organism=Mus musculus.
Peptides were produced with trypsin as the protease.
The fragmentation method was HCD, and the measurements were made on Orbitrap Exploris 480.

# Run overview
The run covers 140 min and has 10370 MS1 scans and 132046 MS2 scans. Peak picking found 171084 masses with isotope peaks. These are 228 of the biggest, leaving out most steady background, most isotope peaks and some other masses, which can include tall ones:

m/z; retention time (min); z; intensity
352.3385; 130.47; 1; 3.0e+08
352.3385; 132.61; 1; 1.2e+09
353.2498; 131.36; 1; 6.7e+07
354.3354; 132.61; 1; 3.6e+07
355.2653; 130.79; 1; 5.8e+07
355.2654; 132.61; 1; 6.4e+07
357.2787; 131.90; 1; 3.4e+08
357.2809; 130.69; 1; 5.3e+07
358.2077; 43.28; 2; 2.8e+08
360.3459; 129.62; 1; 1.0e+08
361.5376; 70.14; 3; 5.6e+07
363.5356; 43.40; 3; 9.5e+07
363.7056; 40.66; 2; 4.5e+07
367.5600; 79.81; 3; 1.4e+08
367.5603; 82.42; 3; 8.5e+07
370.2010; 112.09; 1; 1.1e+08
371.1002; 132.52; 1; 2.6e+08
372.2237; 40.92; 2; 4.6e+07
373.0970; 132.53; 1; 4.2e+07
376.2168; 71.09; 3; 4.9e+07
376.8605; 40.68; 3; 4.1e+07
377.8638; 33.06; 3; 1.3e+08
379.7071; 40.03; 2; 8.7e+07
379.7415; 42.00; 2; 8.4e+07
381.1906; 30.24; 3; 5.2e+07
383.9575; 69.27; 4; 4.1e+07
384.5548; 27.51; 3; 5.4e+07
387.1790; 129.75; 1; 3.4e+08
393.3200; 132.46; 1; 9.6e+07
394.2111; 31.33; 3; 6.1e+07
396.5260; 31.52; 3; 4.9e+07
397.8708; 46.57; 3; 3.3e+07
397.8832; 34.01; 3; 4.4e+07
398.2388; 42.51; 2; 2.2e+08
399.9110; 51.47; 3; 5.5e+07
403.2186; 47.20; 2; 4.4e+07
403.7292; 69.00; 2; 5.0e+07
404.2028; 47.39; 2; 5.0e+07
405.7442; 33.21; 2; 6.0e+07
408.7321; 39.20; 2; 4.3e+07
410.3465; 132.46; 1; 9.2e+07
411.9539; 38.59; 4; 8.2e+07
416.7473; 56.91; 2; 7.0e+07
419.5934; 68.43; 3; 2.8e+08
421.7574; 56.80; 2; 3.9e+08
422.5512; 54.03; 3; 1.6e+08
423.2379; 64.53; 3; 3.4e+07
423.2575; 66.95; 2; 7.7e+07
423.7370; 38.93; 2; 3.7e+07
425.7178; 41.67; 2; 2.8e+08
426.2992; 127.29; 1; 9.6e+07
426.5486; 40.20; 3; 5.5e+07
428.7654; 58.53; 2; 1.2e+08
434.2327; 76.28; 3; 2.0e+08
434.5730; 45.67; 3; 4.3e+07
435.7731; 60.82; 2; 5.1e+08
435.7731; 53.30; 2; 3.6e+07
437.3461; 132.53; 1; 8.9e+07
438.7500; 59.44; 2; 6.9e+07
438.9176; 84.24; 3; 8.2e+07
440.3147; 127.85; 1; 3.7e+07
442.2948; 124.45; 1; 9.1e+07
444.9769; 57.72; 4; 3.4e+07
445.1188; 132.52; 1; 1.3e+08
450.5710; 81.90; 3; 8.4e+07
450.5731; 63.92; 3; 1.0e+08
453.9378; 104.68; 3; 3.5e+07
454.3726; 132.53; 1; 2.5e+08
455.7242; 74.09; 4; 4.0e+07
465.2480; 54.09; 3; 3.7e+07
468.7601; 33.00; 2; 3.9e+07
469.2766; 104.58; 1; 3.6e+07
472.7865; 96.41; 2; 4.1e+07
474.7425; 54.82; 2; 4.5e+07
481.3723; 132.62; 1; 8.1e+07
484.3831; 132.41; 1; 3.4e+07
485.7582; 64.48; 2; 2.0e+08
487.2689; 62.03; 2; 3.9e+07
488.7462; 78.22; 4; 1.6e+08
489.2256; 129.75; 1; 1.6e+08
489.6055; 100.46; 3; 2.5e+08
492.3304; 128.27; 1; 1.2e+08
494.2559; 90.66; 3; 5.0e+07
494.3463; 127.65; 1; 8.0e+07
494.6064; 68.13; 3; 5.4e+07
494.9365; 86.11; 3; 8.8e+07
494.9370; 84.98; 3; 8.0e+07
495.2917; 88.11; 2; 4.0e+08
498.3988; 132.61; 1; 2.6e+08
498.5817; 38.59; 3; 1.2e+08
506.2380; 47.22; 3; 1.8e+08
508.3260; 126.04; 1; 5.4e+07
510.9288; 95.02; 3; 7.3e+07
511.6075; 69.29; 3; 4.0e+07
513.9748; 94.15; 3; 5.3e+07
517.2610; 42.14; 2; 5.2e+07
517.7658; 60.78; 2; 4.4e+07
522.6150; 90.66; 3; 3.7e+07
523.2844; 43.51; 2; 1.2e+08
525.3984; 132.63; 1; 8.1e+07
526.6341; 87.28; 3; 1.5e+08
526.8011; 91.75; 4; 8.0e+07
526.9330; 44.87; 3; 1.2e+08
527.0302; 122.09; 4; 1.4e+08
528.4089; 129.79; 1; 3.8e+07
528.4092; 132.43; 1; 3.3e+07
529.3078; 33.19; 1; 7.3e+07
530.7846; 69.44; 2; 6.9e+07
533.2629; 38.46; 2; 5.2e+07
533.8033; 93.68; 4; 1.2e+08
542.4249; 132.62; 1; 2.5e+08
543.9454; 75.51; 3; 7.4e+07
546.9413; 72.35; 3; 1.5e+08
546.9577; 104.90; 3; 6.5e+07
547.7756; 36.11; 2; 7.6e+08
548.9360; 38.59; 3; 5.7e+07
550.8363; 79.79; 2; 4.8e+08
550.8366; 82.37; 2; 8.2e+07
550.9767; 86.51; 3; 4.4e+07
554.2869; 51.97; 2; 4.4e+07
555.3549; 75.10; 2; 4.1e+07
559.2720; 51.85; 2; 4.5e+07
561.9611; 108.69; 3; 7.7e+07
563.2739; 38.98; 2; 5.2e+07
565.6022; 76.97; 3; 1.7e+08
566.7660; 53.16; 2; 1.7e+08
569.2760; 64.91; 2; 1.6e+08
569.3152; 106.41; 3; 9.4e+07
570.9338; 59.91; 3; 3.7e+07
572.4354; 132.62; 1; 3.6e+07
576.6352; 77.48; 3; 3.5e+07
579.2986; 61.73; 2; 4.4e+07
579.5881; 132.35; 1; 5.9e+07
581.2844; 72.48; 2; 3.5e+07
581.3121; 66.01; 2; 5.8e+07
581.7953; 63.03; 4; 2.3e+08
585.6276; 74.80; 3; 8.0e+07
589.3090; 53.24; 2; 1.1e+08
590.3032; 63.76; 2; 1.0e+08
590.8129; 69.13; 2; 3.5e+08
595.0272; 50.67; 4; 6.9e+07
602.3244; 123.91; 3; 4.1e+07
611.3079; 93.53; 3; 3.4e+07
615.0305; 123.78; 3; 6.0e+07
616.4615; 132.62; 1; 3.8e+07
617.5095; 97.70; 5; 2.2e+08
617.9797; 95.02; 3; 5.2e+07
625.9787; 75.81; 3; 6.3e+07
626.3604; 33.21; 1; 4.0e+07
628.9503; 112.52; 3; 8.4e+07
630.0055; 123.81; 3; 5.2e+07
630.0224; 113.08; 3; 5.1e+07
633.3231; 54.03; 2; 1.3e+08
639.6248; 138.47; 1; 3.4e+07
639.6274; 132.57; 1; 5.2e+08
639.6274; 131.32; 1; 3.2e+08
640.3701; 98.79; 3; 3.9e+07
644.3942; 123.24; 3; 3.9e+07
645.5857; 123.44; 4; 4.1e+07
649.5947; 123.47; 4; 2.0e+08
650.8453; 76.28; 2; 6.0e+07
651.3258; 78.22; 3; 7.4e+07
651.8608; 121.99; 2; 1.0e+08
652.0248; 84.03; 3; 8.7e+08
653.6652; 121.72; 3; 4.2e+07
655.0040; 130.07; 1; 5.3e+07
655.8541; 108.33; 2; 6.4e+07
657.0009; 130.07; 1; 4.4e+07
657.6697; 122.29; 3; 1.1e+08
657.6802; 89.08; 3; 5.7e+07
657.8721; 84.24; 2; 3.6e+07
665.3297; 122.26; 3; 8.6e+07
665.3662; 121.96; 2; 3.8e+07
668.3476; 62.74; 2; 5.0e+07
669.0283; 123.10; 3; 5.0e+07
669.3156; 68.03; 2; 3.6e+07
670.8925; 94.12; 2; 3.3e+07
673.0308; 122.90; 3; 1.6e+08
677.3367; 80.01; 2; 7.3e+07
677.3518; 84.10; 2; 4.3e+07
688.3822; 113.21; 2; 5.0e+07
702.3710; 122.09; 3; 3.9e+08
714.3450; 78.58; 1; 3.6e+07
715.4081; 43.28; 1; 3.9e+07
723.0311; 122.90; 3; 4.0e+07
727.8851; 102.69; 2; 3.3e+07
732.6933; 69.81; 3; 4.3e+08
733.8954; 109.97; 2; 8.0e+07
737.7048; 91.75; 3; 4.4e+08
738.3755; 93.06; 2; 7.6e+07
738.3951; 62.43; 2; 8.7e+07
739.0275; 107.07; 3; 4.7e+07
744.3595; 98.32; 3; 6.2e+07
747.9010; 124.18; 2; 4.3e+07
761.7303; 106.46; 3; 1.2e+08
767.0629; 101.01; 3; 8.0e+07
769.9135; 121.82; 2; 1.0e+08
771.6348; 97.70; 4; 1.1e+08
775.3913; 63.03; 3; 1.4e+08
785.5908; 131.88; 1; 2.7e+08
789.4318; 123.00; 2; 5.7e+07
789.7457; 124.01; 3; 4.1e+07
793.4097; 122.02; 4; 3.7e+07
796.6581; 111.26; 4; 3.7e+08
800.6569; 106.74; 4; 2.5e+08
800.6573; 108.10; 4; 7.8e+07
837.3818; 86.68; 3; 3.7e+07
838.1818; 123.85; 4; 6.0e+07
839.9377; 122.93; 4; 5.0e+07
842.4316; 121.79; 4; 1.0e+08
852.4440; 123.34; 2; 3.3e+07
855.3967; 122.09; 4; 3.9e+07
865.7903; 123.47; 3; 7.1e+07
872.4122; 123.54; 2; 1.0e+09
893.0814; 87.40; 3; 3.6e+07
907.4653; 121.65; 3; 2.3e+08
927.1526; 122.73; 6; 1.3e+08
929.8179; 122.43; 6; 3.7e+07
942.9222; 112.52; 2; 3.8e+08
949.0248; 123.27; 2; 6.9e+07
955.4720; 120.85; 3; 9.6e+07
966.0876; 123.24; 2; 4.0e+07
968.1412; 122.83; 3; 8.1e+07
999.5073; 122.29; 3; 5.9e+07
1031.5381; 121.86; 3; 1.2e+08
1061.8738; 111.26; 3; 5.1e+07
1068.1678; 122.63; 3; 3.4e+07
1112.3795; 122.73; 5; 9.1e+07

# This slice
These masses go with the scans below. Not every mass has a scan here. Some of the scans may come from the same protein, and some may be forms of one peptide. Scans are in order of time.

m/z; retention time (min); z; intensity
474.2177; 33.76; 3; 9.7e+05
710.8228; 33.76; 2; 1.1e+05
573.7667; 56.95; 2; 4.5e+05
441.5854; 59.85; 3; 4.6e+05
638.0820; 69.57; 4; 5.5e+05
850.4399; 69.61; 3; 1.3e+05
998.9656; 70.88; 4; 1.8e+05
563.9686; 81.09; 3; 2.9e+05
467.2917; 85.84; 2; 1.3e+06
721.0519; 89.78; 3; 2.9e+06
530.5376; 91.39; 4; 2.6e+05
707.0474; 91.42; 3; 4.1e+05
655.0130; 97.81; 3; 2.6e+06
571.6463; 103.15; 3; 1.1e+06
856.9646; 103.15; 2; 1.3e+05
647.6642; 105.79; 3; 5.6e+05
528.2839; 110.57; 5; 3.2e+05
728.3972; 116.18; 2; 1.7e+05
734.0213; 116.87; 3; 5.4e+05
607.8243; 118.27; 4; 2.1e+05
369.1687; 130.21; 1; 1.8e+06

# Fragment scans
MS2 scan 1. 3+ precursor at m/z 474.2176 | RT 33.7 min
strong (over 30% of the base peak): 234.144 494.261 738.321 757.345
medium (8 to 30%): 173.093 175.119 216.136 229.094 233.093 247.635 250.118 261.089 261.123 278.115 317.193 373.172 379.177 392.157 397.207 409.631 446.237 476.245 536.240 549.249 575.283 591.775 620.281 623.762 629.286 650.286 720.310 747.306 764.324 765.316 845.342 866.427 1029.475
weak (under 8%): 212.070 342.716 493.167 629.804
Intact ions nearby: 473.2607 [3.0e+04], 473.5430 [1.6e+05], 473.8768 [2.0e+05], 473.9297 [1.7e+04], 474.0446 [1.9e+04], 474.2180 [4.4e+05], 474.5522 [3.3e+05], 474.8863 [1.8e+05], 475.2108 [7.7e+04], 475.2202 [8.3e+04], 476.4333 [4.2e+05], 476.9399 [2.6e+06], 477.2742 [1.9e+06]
Annotation: 234.14 y2 +SK, 397.21 y3 +Y, 494.26 y4 +P, 247.64 y4++, 738.32 y6 +ED, 866.43 y7 +K, 1029.48 y8 +Y, 629.29 y10++ +NN, 278.12 b2 +YN, 392.16 b3 +N, 216.14 y2-H2O, 476.25 y4-H2O, 720.31 y6-H2O, 620.28 y10-H2O++, 261.09 b2-NH3, 250.12 a2, 229.09 internal-NN, 261.12 internal-PY, 373.17 internal-KED
Top hit: YNNYKEDPYSK, probability 99%
From: Phospholipase B-like 1 (Plbd1, Q8VCI0)

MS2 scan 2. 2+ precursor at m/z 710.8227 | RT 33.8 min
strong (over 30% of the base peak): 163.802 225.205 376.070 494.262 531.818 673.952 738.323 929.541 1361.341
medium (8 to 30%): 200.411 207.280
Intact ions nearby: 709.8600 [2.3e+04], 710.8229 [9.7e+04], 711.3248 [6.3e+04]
Annotation: 494.26 y4, 738.32 y6 +ED
Top hit: YNNYKEDPYSK, probability 60%; something else, probability 40%
From: Phospholipase B-like 1 (Plbd1, Q8VCI0), if the peptide is right

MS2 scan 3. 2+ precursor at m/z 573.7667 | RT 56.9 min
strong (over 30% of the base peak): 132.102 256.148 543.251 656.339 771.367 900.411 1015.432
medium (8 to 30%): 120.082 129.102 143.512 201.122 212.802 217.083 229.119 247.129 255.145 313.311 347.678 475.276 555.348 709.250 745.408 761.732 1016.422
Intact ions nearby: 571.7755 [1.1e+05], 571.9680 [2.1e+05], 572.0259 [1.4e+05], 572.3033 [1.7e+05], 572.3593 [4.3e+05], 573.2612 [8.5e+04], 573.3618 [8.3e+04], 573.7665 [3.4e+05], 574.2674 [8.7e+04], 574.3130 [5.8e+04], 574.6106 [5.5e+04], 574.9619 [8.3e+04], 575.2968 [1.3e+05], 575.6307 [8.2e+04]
Annotation: 132.10 y1 +L, 247.13 y2 +D, 543.25 b5, 656.34 b6 +L, 771.37 b7 +D, 900.41 b8 +E, 1015.43 b9 +D, 229.12 y2-H2O
Top hit: ARGEELDEDL, probability 99%
From: Fermitin family homolog 3 (Fermt3, Q8K1B8)

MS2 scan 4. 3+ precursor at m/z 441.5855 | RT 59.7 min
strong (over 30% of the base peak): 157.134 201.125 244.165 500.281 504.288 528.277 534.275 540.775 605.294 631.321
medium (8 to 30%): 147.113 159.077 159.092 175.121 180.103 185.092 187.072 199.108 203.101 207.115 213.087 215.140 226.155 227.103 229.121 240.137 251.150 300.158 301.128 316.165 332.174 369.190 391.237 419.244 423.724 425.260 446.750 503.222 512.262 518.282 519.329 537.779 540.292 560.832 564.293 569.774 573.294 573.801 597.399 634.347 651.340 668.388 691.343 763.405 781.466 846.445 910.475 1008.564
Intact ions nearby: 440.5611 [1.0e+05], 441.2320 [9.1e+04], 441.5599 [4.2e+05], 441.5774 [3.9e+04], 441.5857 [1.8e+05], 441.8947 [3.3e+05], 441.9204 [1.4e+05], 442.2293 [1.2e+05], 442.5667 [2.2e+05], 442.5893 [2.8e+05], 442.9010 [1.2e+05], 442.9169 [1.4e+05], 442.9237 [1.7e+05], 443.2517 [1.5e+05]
Annotation: 175.12 y1 +R, 425.26 y3 +HL, 540.29 y4 +D, 668.39 y5 +K, 781.47 y6 +L, 391.24 y6++, 504.29 y8++ +PE, 560.83 y9++ +I, 203.10 b2 +TT, 518.28 b9++, 446.75 y7-H2O++, 185.09 b2-H2O
Top hit: TTIPELKDHLR, probability 99%
From: Fermitin family homolog 3 (Fermt3, Q8K1B8)

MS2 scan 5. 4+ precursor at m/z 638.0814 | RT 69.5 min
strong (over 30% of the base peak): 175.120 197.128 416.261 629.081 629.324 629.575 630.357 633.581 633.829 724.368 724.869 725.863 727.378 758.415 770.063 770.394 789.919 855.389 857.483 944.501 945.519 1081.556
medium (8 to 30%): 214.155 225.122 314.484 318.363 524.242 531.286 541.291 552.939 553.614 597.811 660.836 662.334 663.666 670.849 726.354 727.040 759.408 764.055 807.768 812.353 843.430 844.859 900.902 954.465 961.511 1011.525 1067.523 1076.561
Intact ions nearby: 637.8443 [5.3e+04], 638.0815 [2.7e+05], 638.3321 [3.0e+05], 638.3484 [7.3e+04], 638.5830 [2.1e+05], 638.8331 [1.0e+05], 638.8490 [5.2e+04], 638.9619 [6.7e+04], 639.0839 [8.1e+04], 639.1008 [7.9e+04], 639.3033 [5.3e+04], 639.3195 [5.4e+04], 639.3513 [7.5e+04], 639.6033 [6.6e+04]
Annotation: 175.12 y1 +R, 416.26 y3 +QL, 531.29 y4 +D, 630.36 y5 +V, 758.42 y6 +Q, 857.48 y7 +V, 944.50 y8 +S, 1081.56 y9 +H, 541.29 y9++, 789.92 y13++, 727.04 y18+++, 770.06 y19+++ +E, 807.77 y20+++ +L, 670.85 b11++, 1067.52 b18++, 660.84 y11-NH3++, 724.37 y12-H2O++, 724.87 y12-NH3++, 225.12 b2-NH3, 726.35 b6-NH3, 855.39 b7-NH3, 954.47 b8-NH3, 597.81 b10-H2O++, 662.33 b11-NH3++, 725.86 b12-H2O++, 214.16 a2, 633.58 p-H2O++++, 633.83 p-NH3++++, 727.38 y18+++ iso1, 770.39 y19+++ iso1
Top hit: QLESEREVLQQQHSVQVDQLR, probability 99%
From: NF-kappa-B essential modulator (Ikbkg, O88522)

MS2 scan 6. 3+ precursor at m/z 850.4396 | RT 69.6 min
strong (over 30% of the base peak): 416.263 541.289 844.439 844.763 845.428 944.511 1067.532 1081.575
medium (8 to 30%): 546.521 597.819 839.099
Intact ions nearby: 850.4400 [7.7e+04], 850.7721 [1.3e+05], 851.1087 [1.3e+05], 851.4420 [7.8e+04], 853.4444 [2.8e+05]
The same neutral mass as scan 5, at another charge and at about the same time. Recurring here: that scan's b18++, y3, y8, y9 and y9++.
Annotation: 416.26 y3 +QLR, 944.51 y8, 1081.58 y9 +H, 541.29 y9++, 1067.53 b18++, 597.82 b10-H2O++, 844.44 p-H2O+++, 844.76 p-NH3+++
Top hit: QLESEREVLQQQHSVQVDQLR, probability 60%; something else, probability 40%
From: NF-kappa-B essential modulator (Ikbkg, O88522), if the peptide is right

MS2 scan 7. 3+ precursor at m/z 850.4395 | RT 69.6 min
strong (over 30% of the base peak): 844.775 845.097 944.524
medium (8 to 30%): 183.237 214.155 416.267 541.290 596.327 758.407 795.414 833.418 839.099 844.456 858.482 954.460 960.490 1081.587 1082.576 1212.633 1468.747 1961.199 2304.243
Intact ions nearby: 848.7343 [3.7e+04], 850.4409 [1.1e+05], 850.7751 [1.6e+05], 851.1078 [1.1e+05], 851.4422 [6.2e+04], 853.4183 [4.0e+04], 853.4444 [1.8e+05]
Same neutral mass as scan 5, in a different charge state and at about the same time. The peaks in common include that scan's y3, y6 and y9++.
Annotation: 416.27 y3 +QLR, 758.41 y6 +QVD, 944.52 y8 +SV, 1081.59 y9 +H, 541.29 y9++, 1212.63 b10, 1468.75 b12 +QQ, 960.49 b16++, 596.33 y10-H2O++, 954.46 b8-NH3, 214.16 a2, 844.46 p-H2O+++, 844.78 p-NH3+++
Top hit: QLESEREVLQQQHSVQVDQLR, probability 90%
From: NF-kappa-B essential modulator (Ikbkg, O88522)

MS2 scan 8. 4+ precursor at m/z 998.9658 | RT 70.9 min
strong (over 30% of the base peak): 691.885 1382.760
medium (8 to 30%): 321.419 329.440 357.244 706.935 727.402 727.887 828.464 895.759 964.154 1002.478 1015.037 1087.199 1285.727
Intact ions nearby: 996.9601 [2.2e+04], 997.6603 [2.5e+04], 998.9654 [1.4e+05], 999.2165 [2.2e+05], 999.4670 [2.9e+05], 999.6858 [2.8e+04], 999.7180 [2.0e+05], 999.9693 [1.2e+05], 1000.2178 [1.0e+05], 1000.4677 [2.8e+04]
Annotation: 1382.76 y12, 691.89 y12++, 727.40 y13++ +A, 1015.04 y20++
Top hit: SEM[Oxidation]ENQEQIEESKEQESSSGGSLAPTVQEPKDVLEK, probability 60%; something else, probability 40%
From: Protein disulfide-isomerase TMX3 (Tmx3, Q8BXZ1), if the peptide is right

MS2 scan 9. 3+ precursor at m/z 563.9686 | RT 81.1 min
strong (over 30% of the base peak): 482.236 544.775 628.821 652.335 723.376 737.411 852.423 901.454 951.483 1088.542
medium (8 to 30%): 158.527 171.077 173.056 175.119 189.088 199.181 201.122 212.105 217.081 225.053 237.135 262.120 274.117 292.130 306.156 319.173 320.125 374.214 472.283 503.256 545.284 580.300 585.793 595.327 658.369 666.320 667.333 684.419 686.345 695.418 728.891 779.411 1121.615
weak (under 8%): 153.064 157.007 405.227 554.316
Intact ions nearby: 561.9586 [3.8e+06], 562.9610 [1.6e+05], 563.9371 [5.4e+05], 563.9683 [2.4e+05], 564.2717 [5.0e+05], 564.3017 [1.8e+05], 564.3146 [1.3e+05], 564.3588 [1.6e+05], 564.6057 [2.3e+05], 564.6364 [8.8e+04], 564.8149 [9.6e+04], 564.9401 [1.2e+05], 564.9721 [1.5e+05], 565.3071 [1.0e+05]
Annotation: 175.12 y1 +R, 374.21 y3 +QA, 503.26 y4 +E, 666.32 y5 +Y, 779.41 y6 +L, 737.41 y12++, 217.08 b2 +TD, 189.09 a2, 695.42 internal-PVRLTQ
Top hit: TDPVRLTQLYEQAR, probability 99%
From: Fermitin family homolog 3 (Fermt3, Q8K1B8)
Probably co-isolated: DGFNPAHVEAGLYGSR [z=3] - 173.06 b2, 319.17 y3, 320.13 b3, 482.24 y4, 723.38 y7, 852.42 y8, 951.48 y9, 1088.54 y10

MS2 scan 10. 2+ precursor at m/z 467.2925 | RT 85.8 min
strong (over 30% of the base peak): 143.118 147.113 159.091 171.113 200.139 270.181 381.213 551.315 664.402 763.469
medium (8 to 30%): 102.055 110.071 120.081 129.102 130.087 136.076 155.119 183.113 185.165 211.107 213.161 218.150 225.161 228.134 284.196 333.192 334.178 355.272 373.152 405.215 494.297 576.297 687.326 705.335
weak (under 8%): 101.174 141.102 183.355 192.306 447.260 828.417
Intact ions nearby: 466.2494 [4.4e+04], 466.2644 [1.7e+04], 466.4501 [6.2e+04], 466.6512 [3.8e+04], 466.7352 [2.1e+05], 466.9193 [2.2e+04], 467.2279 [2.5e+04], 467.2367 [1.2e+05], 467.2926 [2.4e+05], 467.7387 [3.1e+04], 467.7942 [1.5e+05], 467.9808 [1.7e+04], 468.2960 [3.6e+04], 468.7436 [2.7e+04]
Annotation: 147.11 y1 +K, 218.15 y2 +A, 381.21 y3 +Y, 494.30 y4 +I, 551.32 y5 +G, 664.40 y6 +L, 763.47 y7 +V, 171.11 b2 +GL, 270.18 b3 +V, 129.10 y1-H2O, 130.09 y1-NH3, 200.14 y2-H2O, 143.12 a2, 185.17 internal-LV-CO, 213.16 internal-LV, 284.20 internal-LGI, 334.18 internal-GIY, 405.22 internal-GIYA, 447.26 internal-LGIY, 136.08 imm(Y)
Top hit: GLVLGIYAK, probability 99%
From: Cytosol aminopeptidase (Lap3, Q9CPY7)

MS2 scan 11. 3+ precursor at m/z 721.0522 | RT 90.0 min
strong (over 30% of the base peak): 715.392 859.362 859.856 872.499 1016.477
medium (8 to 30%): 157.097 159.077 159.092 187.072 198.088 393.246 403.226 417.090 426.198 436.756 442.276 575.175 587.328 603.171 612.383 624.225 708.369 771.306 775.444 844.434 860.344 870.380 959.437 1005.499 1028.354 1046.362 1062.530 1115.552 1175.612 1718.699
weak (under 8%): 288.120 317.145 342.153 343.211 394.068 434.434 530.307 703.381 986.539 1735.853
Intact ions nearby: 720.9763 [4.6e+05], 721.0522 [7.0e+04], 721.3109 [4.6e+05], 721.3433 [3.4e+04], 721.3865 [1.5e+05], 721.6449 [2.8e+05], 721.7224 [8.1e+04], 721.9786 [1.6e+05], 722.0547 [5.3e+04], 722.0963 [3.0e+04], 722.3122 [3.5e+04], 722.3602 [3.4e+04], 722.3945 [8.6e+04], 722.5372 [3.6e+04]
Annotation: 343.21 y3 +APR, 442.28 y4 +V, 612.38 y6 +GL, 775.44 y7 +Y, 872.50 y8 +P, 436.76 y8++, 986.54 y9 +N, 708.37 b7, 1005.50 b10 +PAE, 1062.53 b11 +G, 1175.61 b12 +L
Top hit: KPQGPEAPAEGLNPYGLVAPR, probability 90%
From: Fermitin family homolog 3 (Fermt3, Q8K1B8)

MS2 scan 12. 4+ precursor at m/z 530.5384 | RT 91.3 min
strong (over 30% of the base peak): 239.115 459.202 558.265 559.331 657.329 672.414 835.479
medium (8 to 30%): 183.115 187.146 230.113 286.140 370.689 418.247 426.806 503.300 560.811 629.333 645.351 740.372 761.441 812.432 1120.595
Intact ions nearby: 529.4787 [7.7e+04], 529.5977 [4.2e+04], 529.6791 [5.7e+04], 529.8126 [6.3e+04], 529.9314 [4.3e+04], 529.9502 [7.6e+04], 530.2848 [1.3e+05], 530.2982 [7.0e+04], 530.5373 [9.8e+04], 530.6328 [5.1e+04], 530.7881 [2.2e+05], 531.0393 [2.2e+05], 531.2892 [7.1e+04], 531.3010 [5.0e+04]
Annotation: 559.33 y5, 672.41 y6 +L, 835.48 y7 +Y, 418.25 y7++, 503.30 y9++ +GL, 1120.60 y10 +D, 560.81 y10++, 239.12 b2 +HT, 459.20 b4 +GY, 558.27 b5 +V, 657.33 b6 +V, 740.37 b7-H2O, 370.69 b7-H2O++, 230.11 internal-TQ, 286.14 internal-LDG
Top hit: HTGYVVTQLDGLYLGAQKR, probability 99%
From: Phospholipase B-like 1 (Plbd1, Q8VCI0)

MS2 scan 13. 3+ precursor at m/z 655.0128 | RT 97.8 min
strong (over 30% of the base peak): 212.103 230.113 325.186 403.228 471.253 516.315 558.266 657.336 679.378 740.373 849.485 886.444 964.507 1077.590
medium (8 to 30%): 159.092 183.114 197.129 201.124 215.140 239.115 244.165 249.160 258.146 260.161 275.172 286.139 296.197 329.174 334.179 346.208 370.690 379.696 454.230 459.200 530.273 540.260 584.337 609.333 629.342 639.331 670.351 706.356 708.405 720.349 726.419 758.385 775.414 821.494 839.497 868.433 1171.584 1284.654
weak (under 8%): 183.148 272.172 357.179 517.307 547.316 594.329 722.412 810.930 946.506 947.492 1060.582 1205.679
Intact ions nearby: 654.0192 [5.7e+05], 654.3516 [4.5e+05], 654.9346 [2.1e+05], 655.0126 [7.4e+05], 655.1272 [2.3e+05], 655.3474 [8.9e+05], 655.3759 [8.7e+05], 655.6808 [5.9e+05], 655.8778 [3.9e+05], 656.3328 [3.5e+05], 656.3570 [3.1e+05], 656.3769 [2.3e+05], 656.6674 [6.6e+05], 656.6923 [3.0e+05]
Against scan 12, the neutral mass is about 156.11 Da lighter. The peaks in common include that scan's b2, b4, b5 and b6. Moved by the same mass: that scan's y5 to 403.23 (y4 here), y6 to 516.32 (y5 here), y7 to 679.38 (y6 here), y10 to 964.51 (y9 here).
Annotation: 275.17 y2 +QK, 346.21 y3 +A, 403.23 y4 +G, 516.32 y5 +L, 679.38 y6 +Y, 849.49 y8 +GL, 964.51 y9 +D, 1077.59 y10 +L, 609.33 y17+++, 239.12 b2 +HT, 459.20 b4 +GY, 558.27 b5 +V, 657.34 b6 +V, 329.17 b6++, 758.39 b7 +T, 379.70 b7++, 886.44 b8 +Q, 1171.58 b11 +LDG, 1284.65 b12 +L, 258.15 y2-NH3, 946.51 y9-H2O, 947.49 y9-NH3, 1060.58 y10-NH3, 594.33 y11-H2O++, 540.26 b5-H2O, 639.33 b6-H2O, 740.37 b7-H2O, 370.69 b7-H2O++, 868.43 b8-H2O, 530.27 a5, 629.34 a6, 183.11 internal-VT-H2O, 201.12 internal-VT, 212.10 internal-TQ-H2O, 230.11 internal-TQ, 286.14 internal-LDG, 334.18 internal-GLY, 357.18 internal-QLD
Top hit: HTGYVVTQLDGLYLGAQK, probability 99%
From: Phospholipase B-like 1 (Plbd1, Q8VCI0)

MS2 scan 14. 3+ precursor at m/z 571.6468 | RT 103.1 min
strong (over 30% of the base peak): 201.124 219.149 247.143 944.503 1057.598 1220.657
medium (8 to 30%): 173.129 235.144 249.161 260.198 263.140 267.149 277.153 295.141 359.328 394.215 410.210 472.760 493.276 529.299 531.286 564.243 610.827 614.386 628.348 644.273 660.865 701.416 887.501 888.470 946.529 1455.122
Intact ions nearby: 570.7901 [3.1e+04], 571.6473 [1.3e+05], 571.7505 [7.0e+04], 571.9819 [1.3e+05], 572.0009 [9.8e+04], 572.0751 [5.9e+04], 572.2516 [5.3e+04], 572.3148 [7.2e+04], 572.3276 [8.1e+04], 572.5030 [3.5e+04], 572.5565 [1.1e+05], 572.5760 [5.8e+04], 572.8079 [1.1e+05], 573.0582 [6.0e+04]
Annotation: 614.39 y5, 701.42 y6 +S, 944.50 y9 +GGE, 472.76 y9++, 1057.60 y10 +I, 529.30 y10++, 1220.66 y11 +Y, 610.83 y11++, 247.14 b2 +VF, 394.22 b3 +F, 493.28 b4 +V, 219.15 a2, 235.14 internal-VY-CO, 249.16 internal-YI-CO, 263.14 internal-VY, 267.15 internal-FF-CO, 277.15 internal-YI, 295.14 internal-FF, 410.21 internal-FVY
Top hit: VFFVYIGGESPLKEK, probability 99%
From: Protein disulfide-isomerase TMX3 (Tmx3, Q8BXZ1)

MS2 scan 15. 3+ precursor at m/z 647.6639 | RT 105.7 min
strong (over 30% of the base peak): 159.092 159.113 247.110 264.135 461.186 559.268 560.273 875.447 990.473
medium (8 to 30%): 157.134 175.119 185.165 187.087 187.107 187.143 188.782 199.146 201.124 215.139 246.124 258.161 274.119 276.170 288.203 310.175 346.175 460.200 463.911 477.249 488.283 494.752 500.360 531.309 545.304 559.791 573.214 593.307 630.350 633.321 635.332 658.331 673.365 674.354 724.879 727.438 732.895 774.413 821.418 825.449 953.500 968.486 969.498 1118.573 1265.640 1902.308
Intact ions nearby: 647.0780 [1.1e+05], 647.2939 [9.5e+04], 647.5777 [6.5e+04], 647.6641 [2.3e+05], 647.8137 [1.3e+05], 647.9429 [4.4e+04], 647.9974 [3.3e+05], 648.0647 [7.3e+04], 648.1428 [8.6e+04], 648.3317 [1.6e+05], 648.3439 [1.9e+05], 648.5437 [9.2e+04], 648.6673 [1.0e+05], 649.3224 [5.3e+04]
Annotation: 310.18 y2 +YK, 560.27 y4 +SY, 673.37 y5 +L, 774.41 y6 +T, 875.45 y7 +T, 990.47 y8 +D, 1118.57 y9 +K, 559.79 y9++, 1265.64 y10 +F, 633.32 y10++, 674.35 y11-NH3++, 274.12 b2-H2O, 460.20 b3-H2O, 461.19 b3-NH3, 559.27 b4-H2O, 658.33 b5-H2O, 264.14 a2, 187.14 internal-TL-CO, 201.12 internal-LS, 215.14 internal-TL, 276.17 internal-FK, 159.09 imm(W)
Top hit: QYWVVFKDTTLSYYK, probability 99%
From: Fermitin family homolog 3 (Fermt3, Q8K1B8)

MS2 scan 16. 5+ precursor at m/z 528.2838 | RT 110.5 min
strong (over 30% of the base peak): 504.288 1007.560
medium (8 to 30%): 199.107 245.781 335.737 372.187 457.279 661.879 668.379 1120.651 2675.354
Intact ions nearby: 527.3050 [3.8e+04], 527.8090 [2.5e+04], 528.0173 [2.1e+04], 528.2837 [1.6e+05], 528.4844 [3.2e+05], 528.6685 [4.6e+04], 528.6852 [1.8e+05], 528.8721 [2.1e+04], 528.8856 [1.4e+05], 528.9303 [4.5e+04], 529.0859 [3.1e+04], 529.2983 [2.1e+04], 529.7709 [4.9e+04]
Annotation: 668.38 y5, 1007.56 y8 +PEL, 504.29 y8++, 1120.65 y9 +I, 661.88 y11++ +TT, 457.28 b5
Top hit: LKGSAPSDMLDSLTTIPELKDHLR, probability 60%; something else, probability 40%
From: Fermitin family homolog 3 (Fermt3, Q8K1B8), if the peptide is right

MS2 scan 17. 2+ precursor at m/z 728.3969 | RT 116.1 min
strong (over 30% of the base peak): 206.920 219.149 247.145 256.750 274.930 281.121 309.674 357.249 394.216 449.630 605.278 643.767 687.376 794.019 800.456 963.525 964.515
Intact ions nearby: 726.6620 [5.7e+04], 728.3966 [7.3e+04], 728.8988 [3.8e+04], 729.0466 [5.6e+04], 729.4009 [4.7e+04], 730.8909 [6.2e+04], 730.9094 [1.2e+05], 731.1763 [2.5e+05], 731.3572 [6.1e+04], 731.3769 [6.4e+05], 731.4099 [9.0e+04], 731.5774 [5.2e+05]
Against scan 14, the neutral mass is about 257.14 Da lighter. Recurring here: that scan's b2 and b3. Shifted by that mass: that scan's y5 to 357.25 (y3 here), y9 to 687.38 (y7 here), y10 to 800.46 (y8 here), y11 to 963.53 (y9 here).
Annotation: 357.25 y3 +PLK, 687.38 y7, 800.46 y8 +I, 963.53 y9 +Y, 247.15 b2 +VF, 394.22 b3 +F, 219.15 a2
Top hit: VFFVYIGGESPLK, probability 99%
From: Protein disulfide-isomerase TMX3 (Tmx3, Q8BXZ1)

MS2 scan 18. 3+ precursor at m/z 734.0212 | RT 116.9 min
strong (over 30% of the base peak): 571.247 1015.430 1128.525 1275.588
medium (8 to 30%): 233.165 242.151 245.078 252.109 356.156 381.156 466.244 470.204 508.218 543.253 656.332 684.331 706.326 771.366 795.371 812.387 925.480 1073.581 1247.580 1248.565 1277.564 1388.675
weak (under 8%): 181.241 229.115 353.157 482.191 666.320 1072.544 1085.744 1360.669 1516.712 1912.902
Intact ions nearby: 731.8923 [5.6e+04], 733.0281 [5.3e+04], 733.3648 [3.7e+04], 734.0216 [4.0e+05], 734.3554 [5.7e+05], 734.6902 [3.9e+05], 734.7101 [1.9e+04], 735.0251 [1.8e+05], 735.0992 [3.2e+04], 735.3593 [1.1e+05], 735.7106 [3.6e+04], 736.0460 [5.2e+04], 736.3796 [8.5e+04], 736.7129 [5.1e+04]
Relative to scan 3, this peptide measures about 1053.52 Da heavier. Shared peaks include that scan's b5, b6, b7 and b9.
Annotation: 356.16 y3 +HEA, 470.20 y5 +GG, 571.25 y6 +T, 684.33 y7 +L, 812.39 y8 +Q, 925.48 y9 +L, 1072.54 y10 +F, 543.25 b5, 656.33 b6 +L, 771.37 b7 +D, 1015.43 b9 +ED, 508.22 b9++, 1128.53 b10 +L, 1275.59 b11 +F, 1388.68 b12 +L, 1516.71 b13 +Q, 666.32 y7-H2O, 795.37 y8-NH3, 1360.67 a12, 242.15 internal-LQ, 245.08 internal-DE, 252.11 internal-GGH, 353.16 internal-TGGH
Top hit: ARGEELDEDLFLQLTGGHEA, probability 99%
From: Fermitin family homolog 3 (Fermt3, Q8K1B8)

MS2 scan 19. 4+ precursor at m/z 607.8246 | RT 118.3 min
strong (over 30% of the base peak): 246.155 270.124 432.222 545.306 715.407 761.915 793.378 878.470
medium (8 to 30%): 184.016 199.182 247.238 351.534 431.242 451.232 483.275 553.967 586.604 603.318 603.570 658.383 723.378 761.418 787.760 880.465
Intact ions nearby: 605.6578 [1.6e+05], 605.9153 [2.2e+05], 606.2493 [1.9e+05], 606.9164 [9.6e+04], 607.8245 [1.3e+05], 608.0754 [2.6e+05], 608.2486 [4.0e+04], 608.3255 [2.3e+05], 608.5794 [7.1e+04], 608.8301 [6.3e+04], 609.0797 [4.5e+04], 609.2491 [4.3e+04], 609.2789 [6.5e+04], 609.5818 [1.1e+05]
Annotation: 246.16 y2 +AR, 432.22 y4 +AD, 545.31 y5 +L, 658.38 y6 +I, 715.41 y7 +G, 878.47 y8 +Y, 761.42 y13++, 880.47 y15++ +TH, 603.32 p-H2O++++, 603.57 p-NH3++++, 761.92 y13++ iso1
Top hit: QWLLQTHWTLDKYGILADAR, probability 90%
From: Fermitin family homolog 3 (Fermt3, Q8K1B8)

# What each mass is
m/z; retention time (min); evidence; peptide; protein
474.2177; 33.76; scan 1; YNNYKEDPYSK; Plbd1
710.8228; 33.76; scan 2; YNNYKEDPYSK (uncertain); Plbd1, if the peptide is right
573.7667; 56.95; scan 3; ARGEELDEDL; Fermt3
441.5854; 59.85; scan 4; TTIPELKDHLR; Fermt3
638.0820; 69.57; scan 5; QLESEREVLQQQHSVQVDQLR; Ikbkg
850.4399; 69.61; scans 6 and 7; QLESEREVLQQQHSVQVDQLR; Ikbkg
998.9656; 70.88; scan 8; SEM[Oxidation]ENQEQIEESKEQESSSGGSLAPTVQEPKDVLEK (uncertain); Tmx3, if the peptide is right
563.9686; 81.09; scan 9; TDPVRLTQLYEQAR; Fermt3
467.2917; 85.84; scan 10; GLVLGIYAK; Lap3
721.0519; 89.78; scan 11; KPQGPEAPAEGLNPYGLVAPR; Fermt3
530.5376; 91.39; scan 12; HTGYVVTQLDGLYLGAQKR; Plbd1
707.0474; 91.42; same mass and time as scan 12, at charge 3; HTGYVVTQLDGLYLGAQKR; Plbd1
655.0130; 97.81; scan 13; HTGYVVTQLDGLYLGAQK; Plbd1
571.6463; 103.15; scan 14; VFFVYIGGESPLKEK; Tmx3
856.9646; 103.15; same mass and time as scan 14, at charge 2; VFFVYIGGESPLKEK; Tmx3
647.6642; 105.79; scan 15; QYWVVFKDTTLSYYK; Fermt3
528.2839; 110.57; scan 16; LKGSAPSDMLDSLTTIPELKDHLR (uncertain); Fermt3, if the peptide is right
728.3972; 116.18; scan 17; VFFVYIGGESPLK; Tmx3
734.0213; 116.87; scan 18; ARGEELDEDLFLQLTGGHEA; Fermt3
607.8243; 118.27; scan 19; QWLLQTHWTLDKYGILADAR; Fermt3
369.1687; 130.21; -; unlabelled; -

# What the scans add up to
- Scans 1, 12 and 13: 3 peptides of Phospholipase B-like 1 (Plbd1, Q8VCI0). These scans cover residues 162-180 and 457-467 of its 550 residues. Scan 2 may belong here too.
- Scans 3, 4, 9, 11, 15, 18 and 19: 7 peptides of Fermitin family homolog 3 (Fermt3, Q8K1B8). These scans cover residues 71-90, 263-276, 347-357, 371-385, 488-508 and 645-664 of its 665 residues. Scan 16 may belong here too.
- Scans 14 and 17: 2 peptides of Protein disulfide-isomerase TMX3 (Tmx3, Q8BXZ1). These scans cover residues 155-169 of its 456 residues. Scan 8 may belong here too.